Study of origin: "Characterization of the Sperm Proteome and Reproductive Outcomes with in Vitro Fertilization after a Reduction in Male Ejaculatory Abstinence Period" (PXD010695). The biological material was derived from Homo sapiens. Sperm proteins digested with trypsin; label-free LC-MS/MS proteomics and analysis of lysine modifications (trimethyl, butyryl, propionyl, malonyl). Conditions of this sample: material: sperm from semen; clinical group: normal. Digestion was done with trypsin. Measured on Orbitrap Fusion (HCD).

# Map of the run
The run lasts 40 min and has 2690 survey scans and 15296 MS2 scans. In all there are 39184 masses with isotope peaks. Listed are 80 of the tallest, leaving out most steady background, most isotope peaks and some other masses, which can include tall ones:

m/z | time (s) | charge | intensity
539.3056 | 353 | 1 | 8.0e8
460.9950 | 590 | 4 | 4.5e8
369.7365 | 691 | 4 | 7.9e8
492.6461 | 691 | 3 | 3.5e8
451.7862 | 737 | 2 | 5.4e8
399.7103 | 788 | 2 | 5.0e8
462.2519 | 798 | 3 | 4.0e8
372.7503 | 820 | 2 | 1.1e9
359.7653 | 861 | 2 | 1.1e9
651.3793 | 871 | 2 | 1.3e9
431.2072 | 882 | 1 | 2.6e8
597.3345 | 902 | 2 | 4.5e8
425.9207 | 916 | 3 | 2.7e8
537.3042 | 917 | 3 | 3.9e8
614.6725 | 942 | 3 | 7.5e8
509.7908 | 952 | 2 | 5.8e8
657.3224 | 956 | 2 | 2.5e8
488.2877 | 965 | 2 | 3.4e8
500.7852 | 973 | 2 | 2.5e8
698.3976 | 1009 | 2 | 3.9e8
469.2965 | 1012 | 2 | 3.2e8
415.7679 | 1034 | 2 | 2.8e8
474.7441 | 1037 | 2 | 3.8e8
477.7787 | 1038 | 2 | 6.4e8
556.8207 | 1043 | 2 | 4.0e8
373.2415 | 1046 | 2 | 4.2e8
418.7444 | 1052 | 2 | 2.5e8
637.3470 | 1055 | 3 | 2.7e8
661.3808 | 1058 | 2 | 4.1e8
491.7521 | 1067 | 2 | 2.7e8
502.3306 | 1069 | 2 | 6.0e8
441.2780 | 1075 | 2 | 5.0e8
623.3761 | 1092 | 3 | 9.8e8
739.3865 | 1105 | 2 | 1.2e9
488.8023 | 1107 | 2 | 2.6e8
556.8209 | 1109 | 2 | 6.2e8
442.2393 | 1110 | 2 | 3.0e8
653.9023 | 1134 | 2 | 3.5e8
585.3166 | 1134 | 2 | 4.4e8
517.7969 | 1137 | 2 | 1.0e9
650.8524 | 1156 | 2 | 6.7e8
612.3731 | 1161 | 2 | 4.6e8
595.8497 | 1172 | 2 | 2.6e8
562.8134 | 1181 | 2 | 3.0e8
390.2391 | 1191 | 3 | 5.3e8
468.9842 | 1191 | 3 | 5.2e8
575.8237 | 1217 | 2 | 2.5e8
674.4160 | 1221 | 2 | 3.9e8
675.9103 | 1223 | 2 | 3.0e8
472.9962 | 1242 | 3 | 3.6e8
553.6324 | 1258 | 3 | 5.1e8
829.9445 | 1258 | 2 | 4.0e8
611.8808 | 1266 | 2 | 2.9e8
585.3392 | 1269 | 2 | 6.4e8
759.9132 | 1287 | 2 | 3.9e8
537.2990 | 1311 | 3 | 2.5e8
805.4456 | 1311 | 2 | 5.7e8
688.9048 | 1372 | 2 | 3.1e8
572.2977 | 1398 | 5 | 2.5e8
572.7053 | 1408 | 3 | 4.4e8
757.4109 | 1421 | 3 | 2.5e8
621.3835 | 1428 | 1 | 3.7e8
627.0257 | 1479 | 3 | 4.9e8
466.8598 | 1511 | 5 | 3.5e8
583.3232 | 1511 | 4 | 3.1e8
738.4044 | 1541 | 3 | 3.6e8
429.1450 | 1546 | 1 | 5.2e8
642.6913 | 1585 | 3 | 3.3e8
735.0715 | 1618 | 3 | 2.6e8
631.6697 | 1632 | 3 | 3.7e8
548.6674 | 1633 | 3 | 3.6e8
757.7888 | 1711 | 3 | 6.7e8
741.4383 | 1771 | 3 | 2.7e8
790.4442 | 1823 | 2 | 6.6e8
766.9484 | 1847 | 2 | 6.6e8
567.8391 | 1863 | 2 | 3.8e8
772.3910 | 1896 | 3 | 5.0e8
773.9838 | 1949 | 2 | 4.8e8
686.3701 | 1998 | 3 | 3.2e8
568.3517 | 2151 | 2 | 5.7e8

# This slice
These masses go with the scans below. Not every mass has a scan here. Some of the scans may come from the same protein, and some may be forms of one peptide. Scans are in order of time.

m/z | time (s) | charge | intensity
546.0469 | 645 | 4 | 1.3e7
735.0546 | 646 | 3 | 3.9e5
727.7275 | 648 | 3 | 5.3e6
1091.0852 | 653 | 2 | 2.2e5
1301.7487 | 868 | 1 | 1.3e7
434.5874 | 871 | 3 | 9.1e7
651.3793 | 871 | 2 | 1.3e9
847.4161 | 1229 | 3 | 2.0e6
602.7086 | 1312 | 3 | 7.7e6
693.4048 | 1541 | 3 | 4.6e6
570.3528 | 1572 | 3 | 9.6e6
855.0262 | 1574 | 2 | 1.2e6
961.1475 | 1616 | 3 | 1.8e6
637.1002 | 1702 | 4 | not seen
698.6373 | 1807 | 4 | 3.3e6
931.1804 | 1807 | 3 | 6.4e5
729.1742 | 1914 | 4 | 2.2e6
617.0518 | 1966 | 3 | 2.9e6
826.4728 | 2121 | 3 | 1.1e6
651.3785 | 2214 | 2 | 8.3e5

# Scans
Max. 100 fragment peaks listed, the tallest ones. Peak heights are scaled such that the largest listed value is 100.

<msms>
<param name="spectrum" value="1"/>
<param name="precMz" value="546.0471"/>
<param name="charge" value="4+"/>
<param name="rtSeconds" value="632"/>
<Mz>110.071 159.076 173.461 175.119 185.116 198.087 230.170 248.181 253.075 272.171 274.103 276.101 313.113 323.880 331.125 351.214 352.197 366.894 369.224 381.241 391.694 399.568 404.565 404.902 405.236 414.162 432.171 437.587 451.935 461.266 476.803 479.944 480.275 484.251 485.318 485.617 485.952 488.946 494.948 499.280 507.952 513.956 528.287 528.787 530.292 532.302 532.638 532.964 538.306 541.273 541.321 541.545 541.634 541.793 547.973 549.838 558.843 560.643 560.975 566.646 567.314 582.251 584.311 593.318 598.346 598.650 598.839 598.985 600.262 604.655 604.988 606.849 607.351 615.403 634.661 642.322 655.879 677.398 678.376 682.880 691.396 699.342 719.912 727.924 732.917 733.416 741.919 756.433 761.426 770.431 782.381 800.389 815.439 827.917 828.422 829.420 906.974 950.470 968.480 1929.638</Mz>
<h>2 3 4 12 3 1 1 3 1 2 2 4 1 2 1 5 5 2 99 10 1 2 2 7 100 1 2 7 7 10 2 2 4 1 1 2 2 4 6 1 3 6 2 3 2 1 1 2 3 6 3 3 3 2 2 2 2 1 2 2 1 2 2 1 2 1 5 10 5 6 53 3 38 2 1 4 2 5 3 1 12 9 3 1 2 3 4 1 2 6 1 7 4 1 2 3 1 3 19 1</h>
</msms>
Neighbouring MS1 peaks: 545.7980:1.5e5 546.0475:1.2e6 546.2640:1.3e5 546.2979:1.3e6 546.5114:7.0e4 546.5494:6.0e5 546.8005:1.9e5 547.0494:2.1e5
Assignments:
159.076	TG internal
175.119	y1+
185.116	y3++
230.170	intact tag
272.171	y2+
274.103	TGD internal
323.880	b4+++
331.125	GTGD internal
351.214	y3-H2O+
352.197	y3-NH3+
366.894	b5+++
369.224	y3+
391.694	y8-H2O++
405.236	b6+++
437.587	b7+++
461.266	b8+++
476.803	b4-NH3++
484.251	y4+
485.318	b4++
494.948	b9+++
513.956	b10+++
541.273	y5+
541.321	b5-NH3++
541.545	parent-H2O++++
541.793	parent-NH3++++
549.838	b5++
566.646	b12+++
598.346	b6-H2O++
598.839	b6-NH3++
604.988	b13+++
607.351	b6++
642.322	y6+
655.879	b7++
682.880	b8-NH3++
691.396	b8++
699.342	y7+
732.917	b9-H2O++
733.416	b9-H2O++ M+1
741.919	b9++
761.426	b10-H2O++
770.431	b10++
782.381	y8-H2O+
800.389	y8+
906.974	b13++
950.470	y10-H2O+
968.480	y10+
Peptide: [+229.1629]-RPK[+229.1629]EEDPATGTGDPPR
Estimated probability: 99%
Protein: Ubiquitin carboxyl-terminal hydrolase 5 (USP5, P45974)

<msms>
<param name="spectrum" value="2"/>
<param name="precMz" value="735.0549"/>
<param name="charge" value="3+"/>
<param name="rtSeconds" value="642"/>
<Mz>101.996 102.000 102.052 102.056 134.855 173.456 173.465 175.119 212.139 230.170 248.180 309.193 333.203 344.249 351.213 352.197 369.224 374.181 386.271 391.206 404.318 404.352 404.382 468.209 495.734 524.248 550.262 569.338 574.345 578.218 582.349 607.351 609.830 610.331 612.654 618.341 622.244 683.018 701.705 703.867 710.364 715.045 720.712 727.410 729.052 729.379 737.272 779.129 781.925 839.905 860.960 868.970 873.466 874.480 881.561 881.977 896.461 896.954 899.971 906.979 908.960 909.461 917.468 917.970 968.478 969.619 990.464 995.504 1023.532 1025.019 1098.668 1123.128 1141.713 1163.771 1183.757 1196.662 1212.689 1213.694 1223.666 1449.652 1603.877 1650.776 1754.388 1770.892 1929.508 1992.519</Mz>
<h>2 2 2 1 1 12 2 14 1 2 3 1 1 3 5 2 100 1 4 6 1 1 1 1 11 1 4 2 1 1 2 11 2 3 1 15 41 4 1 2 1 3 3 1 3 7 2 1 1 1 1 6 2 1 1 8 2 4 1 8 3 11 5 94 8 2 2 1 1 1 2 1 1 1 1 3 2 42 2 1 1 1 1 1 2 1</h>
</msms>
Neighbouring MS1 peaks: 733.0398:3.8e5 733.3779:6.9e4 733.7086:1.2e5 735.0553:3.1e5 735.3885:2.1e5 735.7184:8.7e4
Assignments:
102.056	Imm-E
175.119	y1+
230.170	intact tag
351.213	y3-H2O+
352.197	y3-NH3+
369.224	y3+
386.271	b1+
495.734	y10++
607.351	b6++
729.052	parent-H2O+++
729.379	parent-NH3+++
908.960	b13-H2O++
917.970	b13++
969.619	b4+
990.464	y10+
1098.668	b5+
1196.662	b6-NH3+
1213.694	b6+
Peptide: [+229.1629]-RPK[+229.1629]EEDPATGTGDPPR + a sodium ion in place of a proton (+21.982 Da) (site open)
Estimated probability: 40%
Also possible: something unlisted (60%)
Protein: Ubiquitin carboxyl-terminal hydrolase 5 (USP5, P45974), if the peptide is right

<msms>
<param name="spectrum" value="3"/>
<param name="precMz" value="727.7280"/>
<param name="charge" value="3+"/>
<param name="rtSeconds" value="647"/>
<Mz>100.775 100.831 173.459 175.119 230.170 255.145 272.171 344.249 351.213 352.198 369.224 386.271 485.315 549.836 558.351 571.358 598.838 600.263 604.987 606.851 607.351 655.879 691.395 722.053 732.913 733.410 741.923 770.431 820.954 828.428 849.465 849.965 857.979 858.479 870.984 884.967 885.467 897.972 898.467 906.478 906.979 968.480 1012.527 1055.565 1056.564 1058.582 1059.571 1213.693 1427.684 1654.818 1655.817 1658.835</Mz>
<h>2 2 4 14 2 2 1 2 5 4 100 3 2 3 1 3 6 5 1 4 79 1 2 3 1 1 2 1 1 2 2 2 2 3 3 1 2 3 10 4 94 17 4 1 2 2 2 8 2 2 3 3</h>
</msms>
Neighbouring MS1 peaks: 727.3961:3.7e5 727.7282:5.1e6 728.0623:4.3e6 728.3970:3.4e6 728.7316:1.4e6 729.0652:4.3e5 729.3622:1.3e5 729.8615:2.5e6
Same neutral mass as scan 1, at another charge and at about the same time. The peaks in common include that scan's b8++, b9++, b10++, b13++, y1+, y2+, y3+ and y10+.
Assignments:
175.119	y1+
230.170	intact tag
255.145	y2-NH3+
272.171	y2+
351.213	y3-H2O+
352.198	y3-NH3+
369.224	y3+
386.271	b1+
485.315	b4++
549.836	b5++
598.838	b6-NH3++
607.351	b6++
655.879	b7++
691.395	b8++
722.053	parent-NH3+++
732.913	b9-H2O++
733.410	b9-NH3++
741.923	b9++
770.431	b10++
820.954	b11++
828.428	PK[+229.1629]EED internal
849.465	b12++
849.965	b12++ M+1
897.972	b13-H2O++
906.979	b13++
968.480	y10+
1213.693	b6+
Peptide: [+229.1629]-RPK[+229.1629]EEDPATGTGDPPR
Estimated probability: 99%
Protein: Ubiquitin carboxyl-terminal hydrolase 5 (USP5, P45974)

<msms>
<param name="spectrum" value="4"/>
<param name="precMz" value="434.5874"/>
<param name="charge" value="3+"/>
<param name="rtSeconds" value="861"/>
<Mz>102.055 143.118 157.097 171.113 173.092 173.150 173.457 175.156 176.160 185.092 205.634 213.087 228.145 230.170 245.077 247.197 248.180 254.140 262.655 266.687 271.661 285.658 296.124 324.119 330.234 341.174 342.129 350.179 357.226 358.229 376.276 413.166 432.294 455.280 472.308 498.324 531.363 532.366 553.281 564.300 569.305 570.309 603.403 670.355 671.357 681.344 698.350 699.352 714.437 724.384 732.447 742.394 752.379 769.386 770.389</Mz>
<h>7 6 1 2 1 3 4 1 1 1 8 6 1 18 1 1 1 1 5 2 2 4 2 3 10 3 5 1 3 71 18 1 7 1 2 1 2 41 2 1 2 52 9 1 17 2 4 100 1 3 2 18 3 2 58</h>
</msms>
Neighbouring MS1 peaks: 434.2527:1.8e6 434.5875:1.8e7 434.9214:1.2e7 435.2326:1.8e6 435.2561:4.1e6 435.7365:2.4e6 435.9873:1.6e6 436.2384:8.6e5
Assignments:
102.055	Imm-E
143.118	AV-CO internal
157.097	VG internal
171.113	AV internal
185.092	PD-CO internal
213.087	PD internal
230.170	intact tag
245.077	DE internal
266.687	y3++
324.119	PDE-H2O internal
330.234	a1+
342.129	PDE internal
358.229	b1+
376.276	y1+
413.166	PDEA internal
455.280	b2+
532.366	y3+
553.281	b3-NH3+
570.309	b3+
603.403	y4+
671.357	a4+
681.344	b4-H2O+
699.352	b4+
714.437	y5-H2O+
732.447	y5+
742.394	a5+
752.379	b5-H2O+
770.389	b5+
Peptide: [+229.1629]-QPDEAVGK[+229.1629]
Estimated probability: 99%
Protein: A-kinase anchor protein 4 (AKAP4, Q5JQC9)

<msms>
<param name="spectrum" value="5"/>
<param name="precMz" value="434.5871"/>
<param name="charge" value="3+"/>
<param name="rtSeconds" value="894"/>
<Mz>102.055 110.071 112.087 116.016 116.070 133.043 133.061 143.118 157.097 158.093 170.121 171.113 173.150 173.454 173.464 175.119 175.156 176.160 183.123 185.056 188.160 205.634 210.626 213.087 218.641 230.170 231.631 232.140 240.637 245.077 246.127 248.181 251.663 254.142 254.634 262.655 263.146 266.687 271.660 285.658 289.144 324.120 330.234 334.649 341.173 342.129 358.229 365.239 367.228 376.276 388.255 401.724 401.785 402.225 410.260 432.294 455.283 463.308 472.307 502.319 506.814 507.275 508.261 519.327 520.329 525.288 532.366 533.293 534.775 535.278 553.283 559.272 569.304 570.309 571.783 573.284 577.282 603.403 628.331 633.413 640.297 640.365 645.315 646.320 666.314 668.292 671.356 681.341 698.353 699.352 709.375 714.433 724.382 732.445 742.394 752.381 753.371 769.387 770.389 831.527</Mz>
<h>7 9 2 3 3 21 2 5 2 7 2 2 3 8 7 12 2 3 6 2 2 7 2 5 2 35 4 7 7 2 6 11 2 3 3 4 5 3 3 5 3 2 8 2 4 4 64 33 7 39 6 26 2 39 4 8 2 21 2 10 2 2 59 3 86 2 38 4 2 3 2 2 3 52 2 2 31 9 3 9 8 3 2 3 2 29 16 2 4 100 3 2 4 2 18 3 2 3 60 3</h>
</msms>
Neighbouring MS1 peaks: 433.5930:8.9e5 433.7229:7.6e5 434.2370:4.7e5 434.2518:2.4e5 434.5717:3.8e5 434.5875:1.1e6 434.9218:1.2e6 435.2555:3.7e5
Same precursor as scan 4. Shared peaks include scan 4's b3+, b4+, b5+, y1+, y3+, y3++, y4+ and y5+.
Assignments:
102.055	Imm-E
230.170	intact tag
266.687	y3++
324.120	PDE-H2O internal
330.234	a1+
342.129	PDE internal
358.229	b1+
376.276	y1+
455.283	b2+
532.366	y3+
553.283	b3-NH3+
570.309	b3+
603.403	y4+
671.356	a4+
681.341	b4-H2O+
699.352	b4+
714.433	y5-H2O+
732.445	y5+
742.394	a5+
752.381	b5-H2O+
770.389	b5+
Peptide: [+229.1629]-QPDEAVGK[+229.1629]
Estimated probability: 99%
Protein: A-kinase anchor protein 4 (AKAP4, Q5JQC9)

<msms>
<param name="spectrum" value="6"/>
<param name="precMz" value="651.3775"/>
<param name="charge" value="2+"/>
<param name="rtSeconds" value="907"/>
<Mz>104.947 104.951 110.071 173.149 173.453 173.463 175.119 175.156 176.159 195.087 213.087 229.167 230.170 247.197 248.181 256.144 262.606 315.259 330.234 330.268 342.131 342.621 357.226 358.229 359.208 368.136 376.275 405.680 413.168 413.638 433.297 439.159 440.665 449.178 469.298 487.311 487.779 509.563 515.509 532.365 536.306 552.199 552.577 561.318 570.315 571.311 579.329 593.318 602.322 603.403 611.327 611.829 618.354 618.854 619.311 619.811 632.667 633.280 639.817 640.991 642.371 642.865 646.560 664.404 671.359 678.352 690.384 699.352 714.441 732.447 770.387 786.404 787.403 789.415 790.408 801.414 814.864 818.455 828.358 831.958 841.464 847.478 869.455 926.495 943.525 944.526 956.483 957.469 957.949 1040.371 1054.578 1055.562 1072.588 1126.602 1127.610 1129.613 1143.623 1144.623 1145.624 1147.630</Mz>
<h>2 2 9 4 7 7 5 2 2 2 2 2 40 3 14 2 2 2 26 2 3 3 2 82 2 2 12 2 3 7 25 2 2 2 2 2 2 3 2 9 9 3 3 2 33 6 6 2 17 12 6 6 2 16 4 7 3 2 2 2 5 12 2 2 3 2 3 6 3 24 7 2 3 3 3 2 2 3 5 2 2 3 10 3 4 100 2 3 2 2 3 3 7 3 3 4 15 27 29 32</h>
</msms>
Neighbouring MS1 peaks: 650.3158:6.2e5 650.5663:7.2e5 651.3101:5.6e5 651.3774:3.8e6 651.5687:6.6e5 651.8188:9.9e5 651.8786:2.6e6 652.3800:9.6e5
The same neutral mass as scan 4, in a different charge state. Recurring here: scan 4's b1+, b4+, b5+, y1+, y3+, y4+ and y5+.
Assignments:
213.087	PD internal
230.170	intact tag
330.234	a1+
342.131	PDE internal
358.229	b1+
376.275	y1+
413.168	PDEA internal
433.297	y2+
532.365	y3+
603.403	y4+
642.371	parent-H2O++
642.865	parent-NH3++
671.359	a4+
699.352	b4+
714.441	y5-H2O+
732.447	y5+
770.387	b5+
841.464	a6+
847.478	y6+
869.455	b6+
944.526	y7+
Peptide: [+229.1629]-QPDEAVGK[+229.1629]
Estimated probability: 99%
Protein: A-kinase anchor protein 4 (AKAP4, Q5JQC9)

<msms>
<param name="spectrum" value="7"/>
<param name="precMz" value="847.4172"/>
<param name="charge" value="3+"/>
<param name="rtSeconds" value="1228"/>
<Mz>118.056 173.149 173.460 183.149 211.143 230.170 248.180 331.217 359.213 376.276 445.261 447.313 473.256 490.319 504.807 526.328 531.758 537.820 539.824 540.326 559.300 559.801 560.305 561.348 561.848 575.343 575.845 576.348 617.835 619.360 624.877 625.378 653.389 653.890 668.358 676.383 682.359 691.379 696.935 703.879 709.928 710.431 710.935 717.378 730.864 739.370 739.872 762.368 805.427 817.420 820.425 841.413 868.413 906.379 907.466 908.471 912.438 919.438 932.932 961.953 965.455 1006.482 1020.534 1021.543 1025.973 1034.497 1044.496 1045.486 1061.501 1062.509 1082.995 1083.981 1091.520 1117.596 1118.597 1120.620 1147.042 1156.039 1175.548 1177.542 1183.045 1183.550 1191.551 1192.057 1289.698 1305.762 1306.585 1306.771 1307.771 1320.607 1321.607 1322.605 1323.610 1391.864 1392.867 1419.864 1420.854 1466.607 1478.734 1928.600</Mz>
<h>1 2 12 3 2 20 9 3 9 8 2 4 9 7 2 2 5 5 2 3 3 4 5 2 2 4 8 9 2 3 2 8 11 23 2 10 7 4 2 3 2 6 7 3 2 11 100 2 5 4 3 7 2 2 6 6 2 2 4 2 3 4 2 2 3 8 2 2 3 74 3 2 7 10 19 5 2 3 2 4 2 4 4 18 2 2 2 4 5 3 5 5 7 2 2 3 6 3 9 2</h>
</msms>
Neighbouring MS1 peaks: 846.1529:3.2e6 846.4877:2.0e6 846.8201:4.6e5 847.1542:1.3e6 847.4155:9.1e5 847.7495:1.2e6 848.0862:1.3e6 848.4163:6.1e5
Assignments:
230.170	intact tag
331.217	a1+
359.213	b1+
376.276	y1+
445.261	a2+
473.256	b2+
490.319	y2+
531.758	y7++
537.820	b5++
617.835	b6++
619.360	y3+
676.383	y4+
682.359	b7++
717.378	b4+
730.864	b8-H2O++
739.872	b8++
762.368	K[+229.1629]C[+57.0215]ED internal
805.427	y5+
841.413	parent-H2O+++
868.413	b10++
912.438	y11++
932.932	b11++
965.455	y6+
1006.482	PFK[+229.1629]C[+57.0215]ED internal
1025.973	b13++
1034.497	y13++
1044.496	y7-H2O+
1045.486	y7-NH3+
1062.509	y7+
1082.995	b14++
1091.520	y14++
1177.542	y8+
1306.585	y9+
1466.607	y10+
1478.734	b8+
Peptide: [+229.1629]-ENPFK[+229.1629]C[+57.0215]EDPC[+57.0215]EGENK[+229.1629]
Estimated probability: 99%
Protein: A-kinase anchor protein 4 (AKAP4, Q5JQC9)

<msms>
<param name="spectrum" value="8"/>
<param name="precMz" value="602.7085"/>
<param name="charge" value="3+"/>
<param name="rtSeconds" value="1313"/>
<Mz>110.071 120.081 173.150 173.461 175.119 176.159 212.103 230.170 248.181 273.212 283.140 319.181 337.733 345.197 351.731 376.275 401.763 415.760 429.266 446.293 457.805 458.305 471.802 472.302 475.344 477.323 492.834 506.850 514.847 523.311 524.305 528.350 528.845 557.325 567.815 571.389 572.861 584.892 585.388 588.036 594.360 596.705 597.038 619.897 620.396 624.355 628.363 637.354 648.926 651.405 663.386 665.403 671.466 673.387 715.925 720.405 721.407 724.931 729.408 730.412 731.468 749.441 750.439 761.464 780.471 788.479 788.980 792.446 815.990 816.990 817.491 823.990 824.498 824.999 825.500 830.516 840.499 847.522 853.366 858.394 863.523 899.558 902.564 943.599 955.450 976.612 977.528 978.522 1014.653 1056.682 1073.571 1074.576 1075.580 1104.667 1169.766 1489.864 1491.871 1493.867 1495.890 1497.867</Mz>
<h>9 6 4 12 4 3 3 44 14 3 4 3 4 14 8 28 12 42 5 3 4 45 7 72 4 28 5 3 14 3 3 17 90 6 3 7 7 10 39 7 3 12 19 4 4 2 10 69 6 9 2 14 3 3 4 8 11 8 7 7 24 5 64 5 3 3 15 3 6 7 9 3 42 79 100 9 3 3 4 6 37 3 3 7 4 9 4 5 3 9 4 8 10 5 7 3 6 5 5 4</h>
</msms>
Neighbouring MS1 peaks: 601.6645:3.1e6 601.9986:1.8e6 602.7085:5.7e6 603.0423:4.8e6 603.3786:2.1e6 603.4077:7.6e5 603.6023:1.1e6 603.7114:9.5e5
Assignments:
230.170	intact tag
319.181	y3++
345.197	b1+
351.731	b2++
376.275	y1+
415.760	b3++
472.302	b4++
477.323	y2+
528.845	b5++
585.388	b6++
596.705	parent-H2O+++
597.038	parent-NH3+++
637.354	y3+
665.403	b7++
715.925	b8++
731.468	y8++
750.439	y4+
830.516	b3+
863.523	y5+
943.599	b4+
976.612	y6+
1056.682	b5+
1104.667	y7+
1169.766	b6+
Peptide: [+229.1629]-DK[+229.1629]QILLC[+57.0215]TK[+229.1629]
Estimated probability: 99%
Protein: Dynein regulatory complex subunit 4 (GAS8, O95995)

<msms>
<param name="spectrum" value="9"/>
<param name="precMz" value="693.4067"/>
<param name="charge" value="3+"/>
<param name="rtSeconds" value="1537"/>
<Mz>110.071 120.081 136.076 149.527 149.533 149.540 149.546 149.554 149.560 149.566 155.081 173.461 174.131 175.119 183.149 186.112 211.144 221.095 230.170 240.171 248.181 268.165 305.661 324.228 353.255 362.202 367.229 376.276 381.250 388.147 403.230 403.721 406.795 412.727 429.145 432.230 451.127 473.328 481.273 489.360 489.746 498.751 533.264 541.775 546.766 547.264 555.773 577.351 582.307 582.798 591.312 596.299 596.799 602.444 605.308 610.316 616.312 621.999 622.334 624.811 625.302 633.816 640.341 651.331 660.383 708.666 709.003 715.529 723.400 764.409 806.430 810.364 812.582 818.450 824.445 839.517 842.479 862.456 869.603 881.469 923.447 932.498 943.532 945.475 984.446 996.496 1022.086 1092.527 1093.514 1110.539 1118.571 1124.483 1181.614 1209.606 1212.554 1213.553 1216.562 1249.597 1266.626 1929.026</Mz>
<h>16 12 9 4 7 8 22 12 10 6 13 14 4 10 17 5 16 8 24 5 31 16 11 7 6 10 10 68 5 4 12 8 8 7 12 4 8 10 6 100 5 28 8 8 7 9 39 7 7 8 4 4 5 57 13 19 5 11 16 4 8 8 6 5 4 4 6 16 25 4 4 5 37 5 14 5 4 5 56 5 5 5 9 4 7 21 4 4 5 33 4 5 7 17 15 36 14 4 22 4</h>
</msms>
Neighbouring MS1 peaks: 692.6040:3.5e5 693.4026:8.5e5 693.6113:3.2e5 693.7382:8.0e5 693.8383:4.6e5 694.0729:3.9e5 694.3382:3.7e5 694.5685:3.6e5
Assignments:
110.071	Imm-H
155.081	GP internal
183.149	PL-CO internal
211.144	PL internal
230.170	intact tag
268.165	GPL internal
305.661	b3++
324.228	PLI internal
362.202	b4++
367.229	b1+
376.276	y1+
381.250	GPLI internal
388.147	TGDN internal
403.721	b5-H2O++
406.795	y5++
412.727	b5++
432.230	b6-H2O++
481.273	b2+
489.360	y2+
489.746	b7-H2O++
498.751	b7++
546.766	b8-H2O++
547.264	b8-NH3++
555.773	b8++
596.299	b9-H2O++
596.799	b9-NH3++
602.444	y3+
605.308	b9++
610.316	b3+
624.811	b10-H2O++
625.302	b10-NH3++
633.816	b10++
715.529	y4+
723.400	b4+
806.430	b5-H2O+
812.582	y5+
824.445	b5+
869.603	y6+
881.469	b6+
996.496	b7+
1092.527	b8-H2O+
1093.514	b8-NH3+
1110.539	b8+
1181.614	a9+
1209.606	b9+
1249.597	b10-NH3+
1266.626	b10+
Peptide: [+229.1629]-HNELTGDNVGPLILK[+229.1629]
Estimated probability: 99%
Protein: CDGSH iron-sulfur domain-containing protein 2 (CISD2, Q8N5K1)

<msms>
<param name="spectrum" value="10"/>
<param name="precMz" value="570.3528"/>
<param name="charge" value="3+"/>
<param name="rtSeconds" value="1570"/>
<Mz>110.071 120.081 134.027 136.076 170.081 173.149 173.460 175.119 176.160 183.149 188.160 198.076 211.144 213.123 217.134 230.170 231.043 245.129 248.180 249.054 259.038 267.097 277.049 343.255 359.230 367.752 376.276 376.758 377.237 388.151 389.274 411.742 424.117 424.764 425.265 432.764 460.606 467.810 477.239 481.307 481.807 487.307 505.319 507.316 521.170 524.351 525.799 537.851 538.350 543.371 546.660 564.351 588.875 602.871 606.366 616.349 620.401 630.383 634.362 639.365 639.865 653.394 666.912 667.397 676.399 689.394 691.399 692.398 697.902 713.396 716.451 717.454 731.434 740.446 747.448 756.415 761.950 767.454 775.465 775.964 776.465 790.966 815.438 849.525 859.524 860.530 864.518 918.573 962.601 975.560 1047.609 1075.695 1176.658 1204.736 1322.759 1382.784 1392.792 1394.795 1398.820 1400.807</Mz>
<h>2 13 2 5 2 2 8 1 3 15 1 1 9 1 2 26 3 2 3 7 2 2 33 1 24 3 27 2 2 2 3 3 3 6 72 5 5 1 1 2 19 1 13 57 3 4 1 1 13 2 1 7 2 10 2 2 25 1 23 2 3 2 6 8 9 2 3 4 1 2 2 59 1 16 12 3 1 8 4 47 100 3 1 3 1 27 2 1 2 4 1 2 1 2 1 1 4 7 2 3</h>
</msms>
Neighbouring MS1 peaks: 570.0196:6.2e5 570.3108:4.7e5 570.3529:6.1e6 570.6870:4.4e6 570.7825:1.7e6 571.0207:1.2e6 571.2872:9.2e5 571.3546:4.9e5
Assignments:
120.081	Imm-F
230.170	intact tag
367.752	b2++
376.276	y1+
377.237	b1+
425.265	b3++
481.807	b4++
487.307	y2-H2O+
505.319	y2+
538.350	b5++
564.351	parent-H2O+++
602.871	b6++
616.349	y3-H2O+
634.362	y3+
666.912	y7++
667.397	b7++
747.448	y4+
849.525	b3+
860.530	y5+
962.601	b4+
975.560	y6+
1075.695	b5+
1204.736	b6+
Peptide: [+229.1629]-FK[+229.1629]DLIEEK[+229.1629]
Estimated probability: 99%
Protein: 4'-phosphopantetheine phosphatase (PANK4, Q9NVE7)

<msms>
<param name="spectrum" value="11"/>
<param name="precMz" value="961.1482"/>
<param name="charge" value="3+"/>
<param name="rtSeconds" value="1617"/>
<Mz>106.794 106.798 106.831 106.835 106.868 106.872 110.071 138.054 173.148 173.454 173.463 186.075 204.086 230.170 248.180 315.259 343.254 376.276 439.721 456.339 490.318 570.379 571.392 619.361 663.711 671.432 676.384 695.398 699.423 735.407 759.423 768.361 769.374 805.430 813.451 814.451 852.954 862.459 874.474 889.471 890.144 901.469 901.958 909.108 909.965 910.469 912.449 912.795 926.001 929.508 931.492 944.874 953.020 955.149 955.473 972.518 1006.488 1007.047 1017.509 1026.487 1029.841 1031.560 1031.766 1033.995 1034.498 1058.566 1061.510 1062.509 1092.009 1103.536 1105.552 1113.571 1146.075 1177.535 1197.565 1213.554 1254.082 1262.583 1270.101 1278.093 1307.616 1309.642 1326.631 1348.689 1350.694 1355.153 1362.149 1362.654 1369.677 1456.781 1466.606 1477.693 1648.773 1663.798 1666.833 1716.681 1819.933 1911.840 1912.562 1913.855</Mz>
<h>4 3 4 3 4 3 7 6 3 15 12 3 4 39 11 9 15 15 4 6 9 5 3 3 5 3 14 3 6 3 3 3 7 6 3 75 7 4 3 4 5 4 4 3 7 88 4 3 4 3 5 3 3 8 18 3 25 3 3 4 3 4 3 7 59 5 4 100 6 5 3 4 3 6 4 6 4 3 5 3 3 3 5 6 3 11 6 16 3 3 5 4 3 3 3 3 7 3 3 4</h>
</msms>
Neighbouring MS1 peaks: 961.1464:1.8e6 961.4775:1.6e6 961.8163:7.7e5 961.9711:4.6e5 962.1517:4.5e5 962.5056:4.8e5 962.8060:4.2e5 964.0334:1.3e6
Compared with scan 7, this peptide measures about 341.19 Da heavier. Recurring here: scan 7's y2+, y3+, y4+, y5+, y7+, y8+, y10+ and y13++. Shifted by that mass, divided by the ion's charge: that scan's b2+ to 814.451 (b5+ here), b4+ to 1058.566 (b7+ here), b7++ to 852.954 (b10++ here), b8+ to 1819.933 (b11+ here), b8++ to 910.469 (b11++ here).
Assignments:
230.170	intact tag
315.259	a1+
343.254	b1+
376.276	y1+
456.339	b2+
490.318	y2+
570.379	b3+
619.361	y3+
671.432	a4+
676.384	y4+
699.423	b4+
805.430	y5+
814.451	b5+
852.954	b10++
901.469	b11-H2O++
901.958	b11-NH3++
910.469	b11++
955.149	parent-H2O+++
955.473	parent-NH3+++
1006.488	PFK[+229.1629]C[+57.0215]ED internal
1034.498	y13++
1058.566	b7+
1062.509	y7+
1092.009	y14++
1103.536	b14++
1177.535	y8+
1213.554	y16++
1270.101	y17++
1466.606	y10+
1819.933	b11+
Peptide: [+229.1629]-LLNEN[+0.9840]PFK[+229.1629]C[+57.0215]EDPC[+57.0215]EGENK[+229.1629]
Estimated probability: 99%
Protein: A-kinase anchor protein 4 (AKAP4, Q5JQC9)

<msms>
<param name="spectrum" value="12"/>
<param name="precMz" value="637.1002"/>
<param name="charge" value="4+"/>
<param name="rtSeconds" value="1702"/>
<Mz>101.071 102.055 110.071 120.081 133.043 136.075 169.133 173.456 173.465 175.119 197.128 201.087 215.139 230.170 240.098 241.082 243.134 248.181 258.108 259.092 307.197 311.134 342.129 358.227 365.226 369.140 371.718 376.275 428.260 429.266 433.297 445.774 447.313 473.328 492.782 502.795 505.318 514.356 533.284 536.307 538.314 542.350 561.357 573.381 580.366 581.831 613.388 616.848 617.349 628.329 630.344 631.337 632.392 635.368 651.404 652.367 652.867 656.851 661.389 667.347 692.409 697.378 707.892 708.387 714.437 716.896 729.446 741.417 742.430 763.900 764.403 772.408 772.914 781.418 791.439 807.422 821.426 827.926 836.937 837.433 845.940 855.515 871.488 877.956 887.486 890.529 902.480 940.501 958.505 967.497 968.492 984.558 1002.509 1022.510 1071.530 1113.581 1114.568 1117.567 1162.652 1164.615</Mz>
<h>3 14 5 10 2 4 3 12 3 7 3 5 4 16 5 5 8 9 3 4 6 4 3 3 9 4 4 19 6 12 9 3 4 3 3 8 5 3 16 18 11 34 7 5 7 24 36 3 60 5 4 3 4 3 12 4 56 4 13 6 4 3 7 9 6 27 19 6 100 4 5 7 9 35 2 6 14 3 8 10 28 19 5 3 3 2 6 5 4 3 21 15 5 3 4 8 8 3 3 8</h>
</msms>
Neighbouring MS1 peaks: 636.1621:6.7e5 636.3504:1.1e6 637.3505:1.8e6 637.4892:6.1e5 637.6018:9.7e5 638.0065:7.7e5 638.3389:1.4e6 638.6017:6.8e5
Assignments:
101.071	Imm-Q
102.055	Imm-E
120.081	Imm-F
175.119	y1+
201.087	AE internal
215.139	EL-CO internal
230.170	intact tag
240.098	EQ-H2O internal
241.082	EE-H2O internal
243.134	EL internal
258.108	EQ internal
259.092	EE internal
358.227	b2+
429.266	b3+
445.774	y5++
502.795	y6++
514.356	a4+
533.284	y4+
538.314	y7++
542.350	b4+
581.831	y8++
613.388	b5+
617.349	y9++
652.867	y10++
707.892	y11-H2O++
708.387	y11-NH3++
714.437	a6+
716.896	y11++
742.430	b6+
772.408	y12-H2O++
772.914	y12-H2O++ M+1
781.418	y12++
836.937	y13-H2O++
837.433	y13-NH3++
845.940	y13++
855.515	b7+
902.480	y14++
984.558	b8+
1162.652	y8+
Peptide: [+229.1629]-GAALAELEEQAASANK[+229.1629]PNFR
Estimated probability: 99%
Protein: A-kinase anchor protein 4 (AKAP4, Q5JQC9)

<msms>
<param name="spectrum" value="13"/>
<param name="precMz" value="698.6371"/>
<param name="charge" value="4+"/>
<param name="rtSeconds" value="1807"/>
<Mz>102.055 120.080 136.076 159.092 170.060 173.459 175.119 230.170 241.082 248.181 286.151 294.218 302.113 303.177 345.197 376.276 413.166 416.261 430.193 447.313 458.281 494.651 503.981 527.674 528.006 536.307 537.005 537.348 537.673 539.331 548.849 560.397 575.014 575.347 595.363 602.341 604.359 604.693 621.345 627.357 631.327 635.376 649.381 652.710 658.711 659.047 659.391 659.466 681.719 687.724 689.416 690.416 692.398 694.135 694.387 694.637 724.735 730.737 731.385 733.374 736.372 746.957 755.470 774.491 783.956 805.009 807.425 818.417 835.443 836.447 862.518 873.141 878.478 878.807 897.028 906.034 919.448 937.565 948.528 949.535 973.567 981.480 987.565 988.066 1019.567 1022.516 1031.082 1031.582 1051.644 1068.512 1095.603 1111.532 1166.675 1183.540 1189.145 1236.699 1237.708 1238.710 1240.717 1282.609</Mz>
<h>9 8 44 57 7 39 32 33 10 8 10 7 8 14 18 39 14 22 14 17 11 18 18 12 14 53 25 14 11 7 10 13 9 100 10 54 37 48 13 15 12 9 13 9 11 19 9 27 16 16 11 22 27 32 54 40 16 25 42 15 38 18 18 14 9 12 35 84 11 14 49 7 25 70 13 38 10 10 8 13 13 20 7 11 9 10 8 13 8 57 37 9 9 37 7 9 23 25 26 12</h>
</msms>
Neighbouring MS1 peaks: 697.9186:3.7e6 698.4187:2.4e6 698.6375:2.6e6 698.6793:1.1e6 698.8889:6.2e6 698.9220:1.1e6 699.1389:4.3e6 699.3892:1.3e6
Assignments:
102.055	Imm-E
136.076	Imm-Y
159.092	Imm-W
175.119	y1+
230.170	intact tag
286.151	y2-NH3+
294.218	b1++
303.177	y2+
416.261	y3+
503.981	b8+++
537.005	b9+++
548.849	b5-NH3++
575.347	b10+++
602.341	y4+
604.359	b11+++
604.693	b11+++ M+1
658.711	b12+++
659.047	b12+++ M+1
687.724	b13+++
690.416	b7-NH3++
694.135	parent-H2O++++
694.387	parent-NH3++++
694.637	parent-NH3++++ M+1
730.737	b14+++
731.385	y5+
746.957	b8-NH3++
755.470	b8++
805.009	b9++
818.417	y6+
862.518	b10++
873.141	b17+++
897.028	b11-H2O++
906.034	b11++
981.480	y7+
987.565	b12++
988.066	b12++ M+1
1031.082	b13++
1031.582	b13++ M+1
1068.512	y8+
1095.603	b14++
1183.540	y9+
1282.609	y10+
Peptide: [+229.1629]-K[+229.1629]LQERPWLVDSYSEWLQR
Estimated probability: 99%
Protein: 4'-phosphopantetheine phosphatase (PANK4, Q9NVE7)
Likely co-fragmented peptide: [+229.1629]-DLYDVLAK[+229.1629] (2+), giving y1+ 376.276, y2+ 447.313, b2+ 458.281, y3+ 560.397, b3+ 621.345, y4+ 659.466, b4+ 736.372, y5+ 774.491, b5+ 835.443, b6+ 948.528, b7+ 1019.567

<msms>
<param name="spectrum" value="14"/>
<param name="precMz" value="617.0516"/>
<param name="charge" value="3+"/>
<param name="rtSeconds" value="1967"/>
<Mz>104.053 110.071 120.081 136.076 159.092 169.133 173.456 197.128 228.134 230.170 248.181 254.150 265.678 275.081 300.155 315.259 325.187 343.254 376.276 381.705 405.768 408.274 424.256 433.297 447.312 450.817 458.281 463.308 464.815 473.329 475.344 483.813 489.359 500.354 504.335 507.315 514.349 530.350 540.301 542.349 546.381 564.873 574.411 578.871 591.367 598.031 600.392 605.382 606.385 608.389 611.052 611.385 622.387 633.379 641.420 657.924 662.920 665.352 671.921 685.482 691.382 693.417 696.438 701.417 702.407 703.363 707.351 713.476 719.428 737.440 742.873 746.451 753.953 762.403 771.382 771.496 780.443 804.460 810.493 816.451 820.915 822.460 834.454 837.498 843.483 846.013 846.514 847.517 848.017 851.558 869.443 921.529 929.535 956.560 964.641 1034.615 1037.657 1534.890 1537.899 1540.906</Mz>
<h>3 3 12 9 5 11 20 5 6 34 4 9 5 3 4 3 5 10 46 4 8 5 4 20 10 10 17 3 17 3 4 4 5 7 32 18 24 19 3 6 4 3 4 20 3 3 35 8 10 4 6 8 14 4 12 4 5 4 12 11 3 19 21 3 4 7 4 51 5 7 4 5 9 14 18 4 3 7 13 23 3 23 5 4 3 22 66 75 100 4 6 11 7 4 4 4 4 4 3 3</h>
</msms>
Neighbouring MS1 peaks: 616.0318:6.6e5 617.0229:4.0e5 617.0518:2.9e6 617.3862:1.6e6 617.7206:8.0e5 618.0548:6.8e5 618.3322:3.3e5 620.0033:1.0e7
Assignments:
104.053	Imm-M
230.170	intact tag
315.259	a1+
343.254	b1+
376.276	y1+
408.274	b3++
458.281	b2+
464.815	b4++
507.315	y2+
514.349	b5++
578.871	b6++
606.385	y3+
611.052	parent-H2O+++
611.385	parent-H2O+++ M+1
622.387	b7++
662.920	b8-H2O++
671.921	b8++
693.417	y4+
696.438	y8++
737.440	b9++
753.953	y9++
822.460	y5+
921.529	y6+
1034.615	y7+
Peptide: [+229.1629]-IDK[+229.1629]LVESVMK[+229.1629]
Estimated probability: 99%
Protein: A-kinase anchor protein 4 (AKAP4, Q5JQC9)

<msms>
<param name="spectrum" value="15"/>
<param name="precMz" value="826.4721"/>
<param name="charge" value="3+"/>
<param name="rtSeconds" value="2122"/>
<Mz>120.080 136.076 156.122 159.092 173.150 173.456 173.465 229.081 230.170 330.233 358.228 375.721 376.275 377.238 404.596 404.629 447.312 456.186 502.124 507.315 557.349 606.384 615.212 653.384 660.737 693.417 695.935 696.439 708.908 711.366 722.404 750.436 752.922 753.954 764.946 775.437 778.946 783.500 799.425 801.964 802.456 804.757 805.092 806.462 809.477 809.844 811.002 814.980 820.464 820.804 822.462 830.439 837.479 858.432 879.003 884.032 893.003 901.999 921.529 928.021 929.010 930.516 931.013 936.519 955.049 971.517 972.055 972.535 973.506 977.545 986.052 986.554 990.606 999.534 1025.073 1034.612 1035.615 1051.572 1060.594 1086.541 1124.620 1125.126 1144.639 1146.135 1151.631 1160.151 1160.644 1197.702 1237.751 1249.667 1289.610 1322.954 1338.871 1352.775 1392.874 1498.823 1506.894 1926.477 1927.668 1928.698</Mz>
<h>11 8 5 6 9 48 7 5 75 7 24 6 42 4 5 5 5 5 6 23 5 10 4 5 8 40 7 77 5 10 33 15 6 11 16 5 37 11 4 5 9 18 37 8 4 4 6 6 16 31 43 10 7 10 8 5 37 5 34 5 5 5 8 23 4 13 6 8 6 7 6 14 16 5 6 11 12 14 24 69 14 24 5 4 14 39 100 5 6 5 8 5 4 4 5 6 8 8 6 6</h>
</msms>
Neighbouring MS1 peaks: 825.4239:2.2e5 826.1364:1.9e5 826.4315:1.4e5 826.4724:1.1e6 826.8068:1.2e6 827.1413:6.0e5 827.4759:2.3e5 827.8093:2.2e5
Compared with scan 14, the neutral mass is about 628.26 Da heavier. Shared peaks include that scan's y2+, y3+, y4+, y5+, y6+, y7+, y8++ and y9++. Shifted by that mass, divided by the ion's charge: scan 14's b1+ to 971.517 (b7+ here), b2+ to 1086.541 (b8+ here), b3++ to 722.404 (b9++ here), b4++ to 778.946 (b10++ here), b6++ to 893.003 (b12++ here).
Assignments:
120.080	Imm-F
230.170	intact tag
330.233	a1+
358.228	b1+
376.275	y1+
507.315	y2+
606.384	y3+
693.417	y4+
696.439	y8++
711.366	b5+
722.404	b9++
753.954	y9++
778.946	b10++
820.464	parent-H2O+++
820.804	parent-NH3+++
822.462	y5+
830.439	a6+
858.432	b6+
884.032	y11++
893.003	b12++
921.529	y6+
936.519	b13++
971.517	b7+
977.545	b14-NH3++
986.052	b14++
986.554	b14++ M+1
1025.073	y14++
1034.612	y7+
1035.615	y7+ M+1
1051.572	b15++
1060.594	y15++
1086.541	b8+
1506.894	y9+
Peptide: [+229.1629]-QAN[-17.0265]GQFIDK[+229.1629]LVESVMK[+229.1629]
Estimated probability: 65%
Also possible: [+229.1629]-QANGQ[-17.0265]FIDK[+229.1629]LVESVMK[+229.1629] (5%); something unlisted (30%)
Protein: A-kinase anchor protein 4 (AKAP4, Q5JQC9), if the peptide is right

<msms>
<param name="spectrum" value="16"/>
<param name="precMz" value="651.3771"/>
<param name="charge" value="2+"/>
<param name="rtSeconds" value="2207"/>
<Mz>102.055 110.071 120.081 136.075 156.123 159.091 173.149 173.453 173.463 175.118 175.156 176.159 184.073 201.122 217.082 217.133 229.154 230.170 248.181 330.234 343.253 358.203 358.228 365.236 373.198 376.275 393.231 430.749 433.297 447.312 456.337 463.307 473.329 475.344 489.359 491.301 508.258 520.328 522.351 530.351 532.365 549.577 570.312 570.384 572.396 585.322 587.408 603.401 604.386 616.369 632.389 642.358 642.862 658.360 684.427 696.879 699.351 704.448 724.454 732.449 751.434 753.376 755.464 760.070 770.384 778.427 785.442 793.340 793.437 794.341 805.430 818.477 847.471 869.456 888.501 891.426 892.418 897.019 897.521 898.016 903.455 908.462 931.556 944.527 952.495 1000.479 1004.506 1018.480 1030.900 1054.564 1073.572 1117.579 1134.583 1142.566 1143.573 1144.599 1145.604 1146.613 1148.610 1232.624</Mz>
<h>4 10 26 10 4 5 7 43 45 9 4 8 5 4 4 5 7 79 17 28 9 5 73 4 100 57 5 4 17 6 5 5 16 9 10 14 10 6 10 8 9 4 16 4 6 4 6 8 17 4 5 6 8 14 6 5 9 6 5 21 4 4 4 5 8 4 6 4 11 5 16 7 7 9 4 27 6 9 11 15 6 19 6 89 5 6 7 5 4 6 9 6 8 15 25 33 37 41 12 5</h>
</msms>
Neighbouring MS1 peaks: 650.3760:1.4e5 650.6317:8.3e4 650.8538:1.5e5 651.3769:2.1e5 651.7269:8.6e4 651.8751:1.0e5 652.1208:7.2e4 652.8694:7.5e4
Same neutral mass as scan 5, in a different charge state, but 22 min later. Recurring here: that scan's b1+, b3+, b4+, b5+, y1+, y3+, y4+ and y5+.
Assignments:
102.055	Imm-E
230.170	intact tag
330.234	a1+
358.228	b1+
376.275	y1+
433.297	y2+
532.365	y3+
570.312	b3+
603.401	y4+
642.862	parent-NH3++
699.351	b4+
732.449	y5+
770.384	b5+
847.471	y6+
869.456	b6+
908.462	b7-H2O+
944.527	y7+
Peptide: [+229.1629]-QPDEAVGK[+229.1629]
Estimated probability: 99%
Protein: A-kinase anchor protein 4 (AKAP4, Q5JQC9)
Likely co-fragmented peptide: [+229.1629]-ELDAFFLHMLMK[+229.1629] (3+), giving b4+ 658.360, b5+ 805.430, y5+ 888.501, b6+ 952.495

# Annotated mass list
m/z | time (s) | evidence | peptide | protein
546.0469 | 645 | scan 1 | [+229.1629]-RPK[+229.1629]EEDPATGTGDPPR | USP5
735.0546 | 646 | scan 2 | [+229.1629]-RPK[+229.1629]EEDPATGTGDPPR and a sodium ion in place of a proton (+21.982 Da), position not fixed by the fragments (only a guess) | USP5, if the peptide is right
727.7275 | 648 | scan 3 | [+229.1629]-RPK[+229.1629]EEDPATGTGDPPR | USP5
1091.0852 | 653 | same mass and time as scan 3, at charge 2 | [+229.1629]-RPK[+229.1629]EEDPATGTGDPPR | USP5
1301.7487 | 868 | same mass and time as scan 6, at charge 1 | [+229.1629]-QPDEAVGK[+229.1629] | AKAP4
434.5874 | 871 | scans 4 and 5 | [+229.1629]-QPDEAVGK[+229.1629] | AKAP4
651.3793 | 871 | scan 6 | [+229.1629]-QPDEAVGK[+229.1629] | AKAP4
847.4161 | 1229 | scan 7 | [+229.1629]-ENPFK[+229.1629]C[+57.0215]EDPC[+57.0215]EGENK[+229.1629] | AKAP4
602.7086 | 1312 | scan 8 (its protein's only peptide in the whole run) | [+229.1629]-DK[+229.1629]QILLC[+57.0215]TK[+229.1629] | GAS8 (rests on one peptide)
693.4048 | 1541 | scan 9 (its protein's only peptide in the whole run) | [+229.1629]-HNELTGDNVGPLILK[+229.1629] | CISD2 (rests on one peptide)
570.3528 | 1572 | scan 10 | [+229.1629]-FK[+229.1629]DLIEEK[+229.1629] | PANK4
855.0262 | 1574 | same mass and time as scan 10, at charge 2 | [+229.1629]-FK[+229.1629]DLIEEK[+229.1629] | PANK4
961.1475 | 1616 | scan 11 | [+229.1629]-LLNEN[+0.9840]PFK[+229.1629]C[+57.0215]EDPC[+57.0215]EGENK[+229.1629] | AKAP4
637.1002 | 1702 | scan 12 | [+229.1629]-GAALAELEEQAASANK[+229.1629]PNFR | AKAP4
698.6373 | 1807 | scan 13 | [+229.1629]-K[+229.1629]LQERPWLVDSYSEWLQR | PANK4
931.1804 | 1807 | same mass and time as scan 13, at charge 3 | [+229.1629]-K[+229.1629]LQERPWLVDSYSEWLQR | PANK4
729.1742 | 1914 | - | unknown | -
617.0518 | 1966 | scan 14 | [+229.1629]-IDK[+229.1629]LVESVMK[+229.1629] | AKAP4
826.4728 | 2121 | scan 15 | [+229.1629]-QAN[-17.0265]GQFIDK[+229.1629]LVESVMK[+229.1629] (uncertain) | AKAP4, if the peptide is right
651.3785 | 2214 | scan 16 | [+229.1629]-QPDEAVGK[+229.1629] | AKAP4

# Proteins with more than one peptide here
- Scans 4, 5, 6, 7, 11, 12, 14 and 16: 5 peptides of A-kinase anchor protein 4 (AKAP4, Q5JQC9). These scans cover residues 637-654, 697-706, 718-737 and 833-840 of its 854 residues. Scan 15 may belong here too.
- Scans 10 and 13: 2 peptides of 4'-phosphopantetheine phosphatase (PANK4, Q9NVE7). These scans cover residues 130-137 and 592-609 of its 773 residues.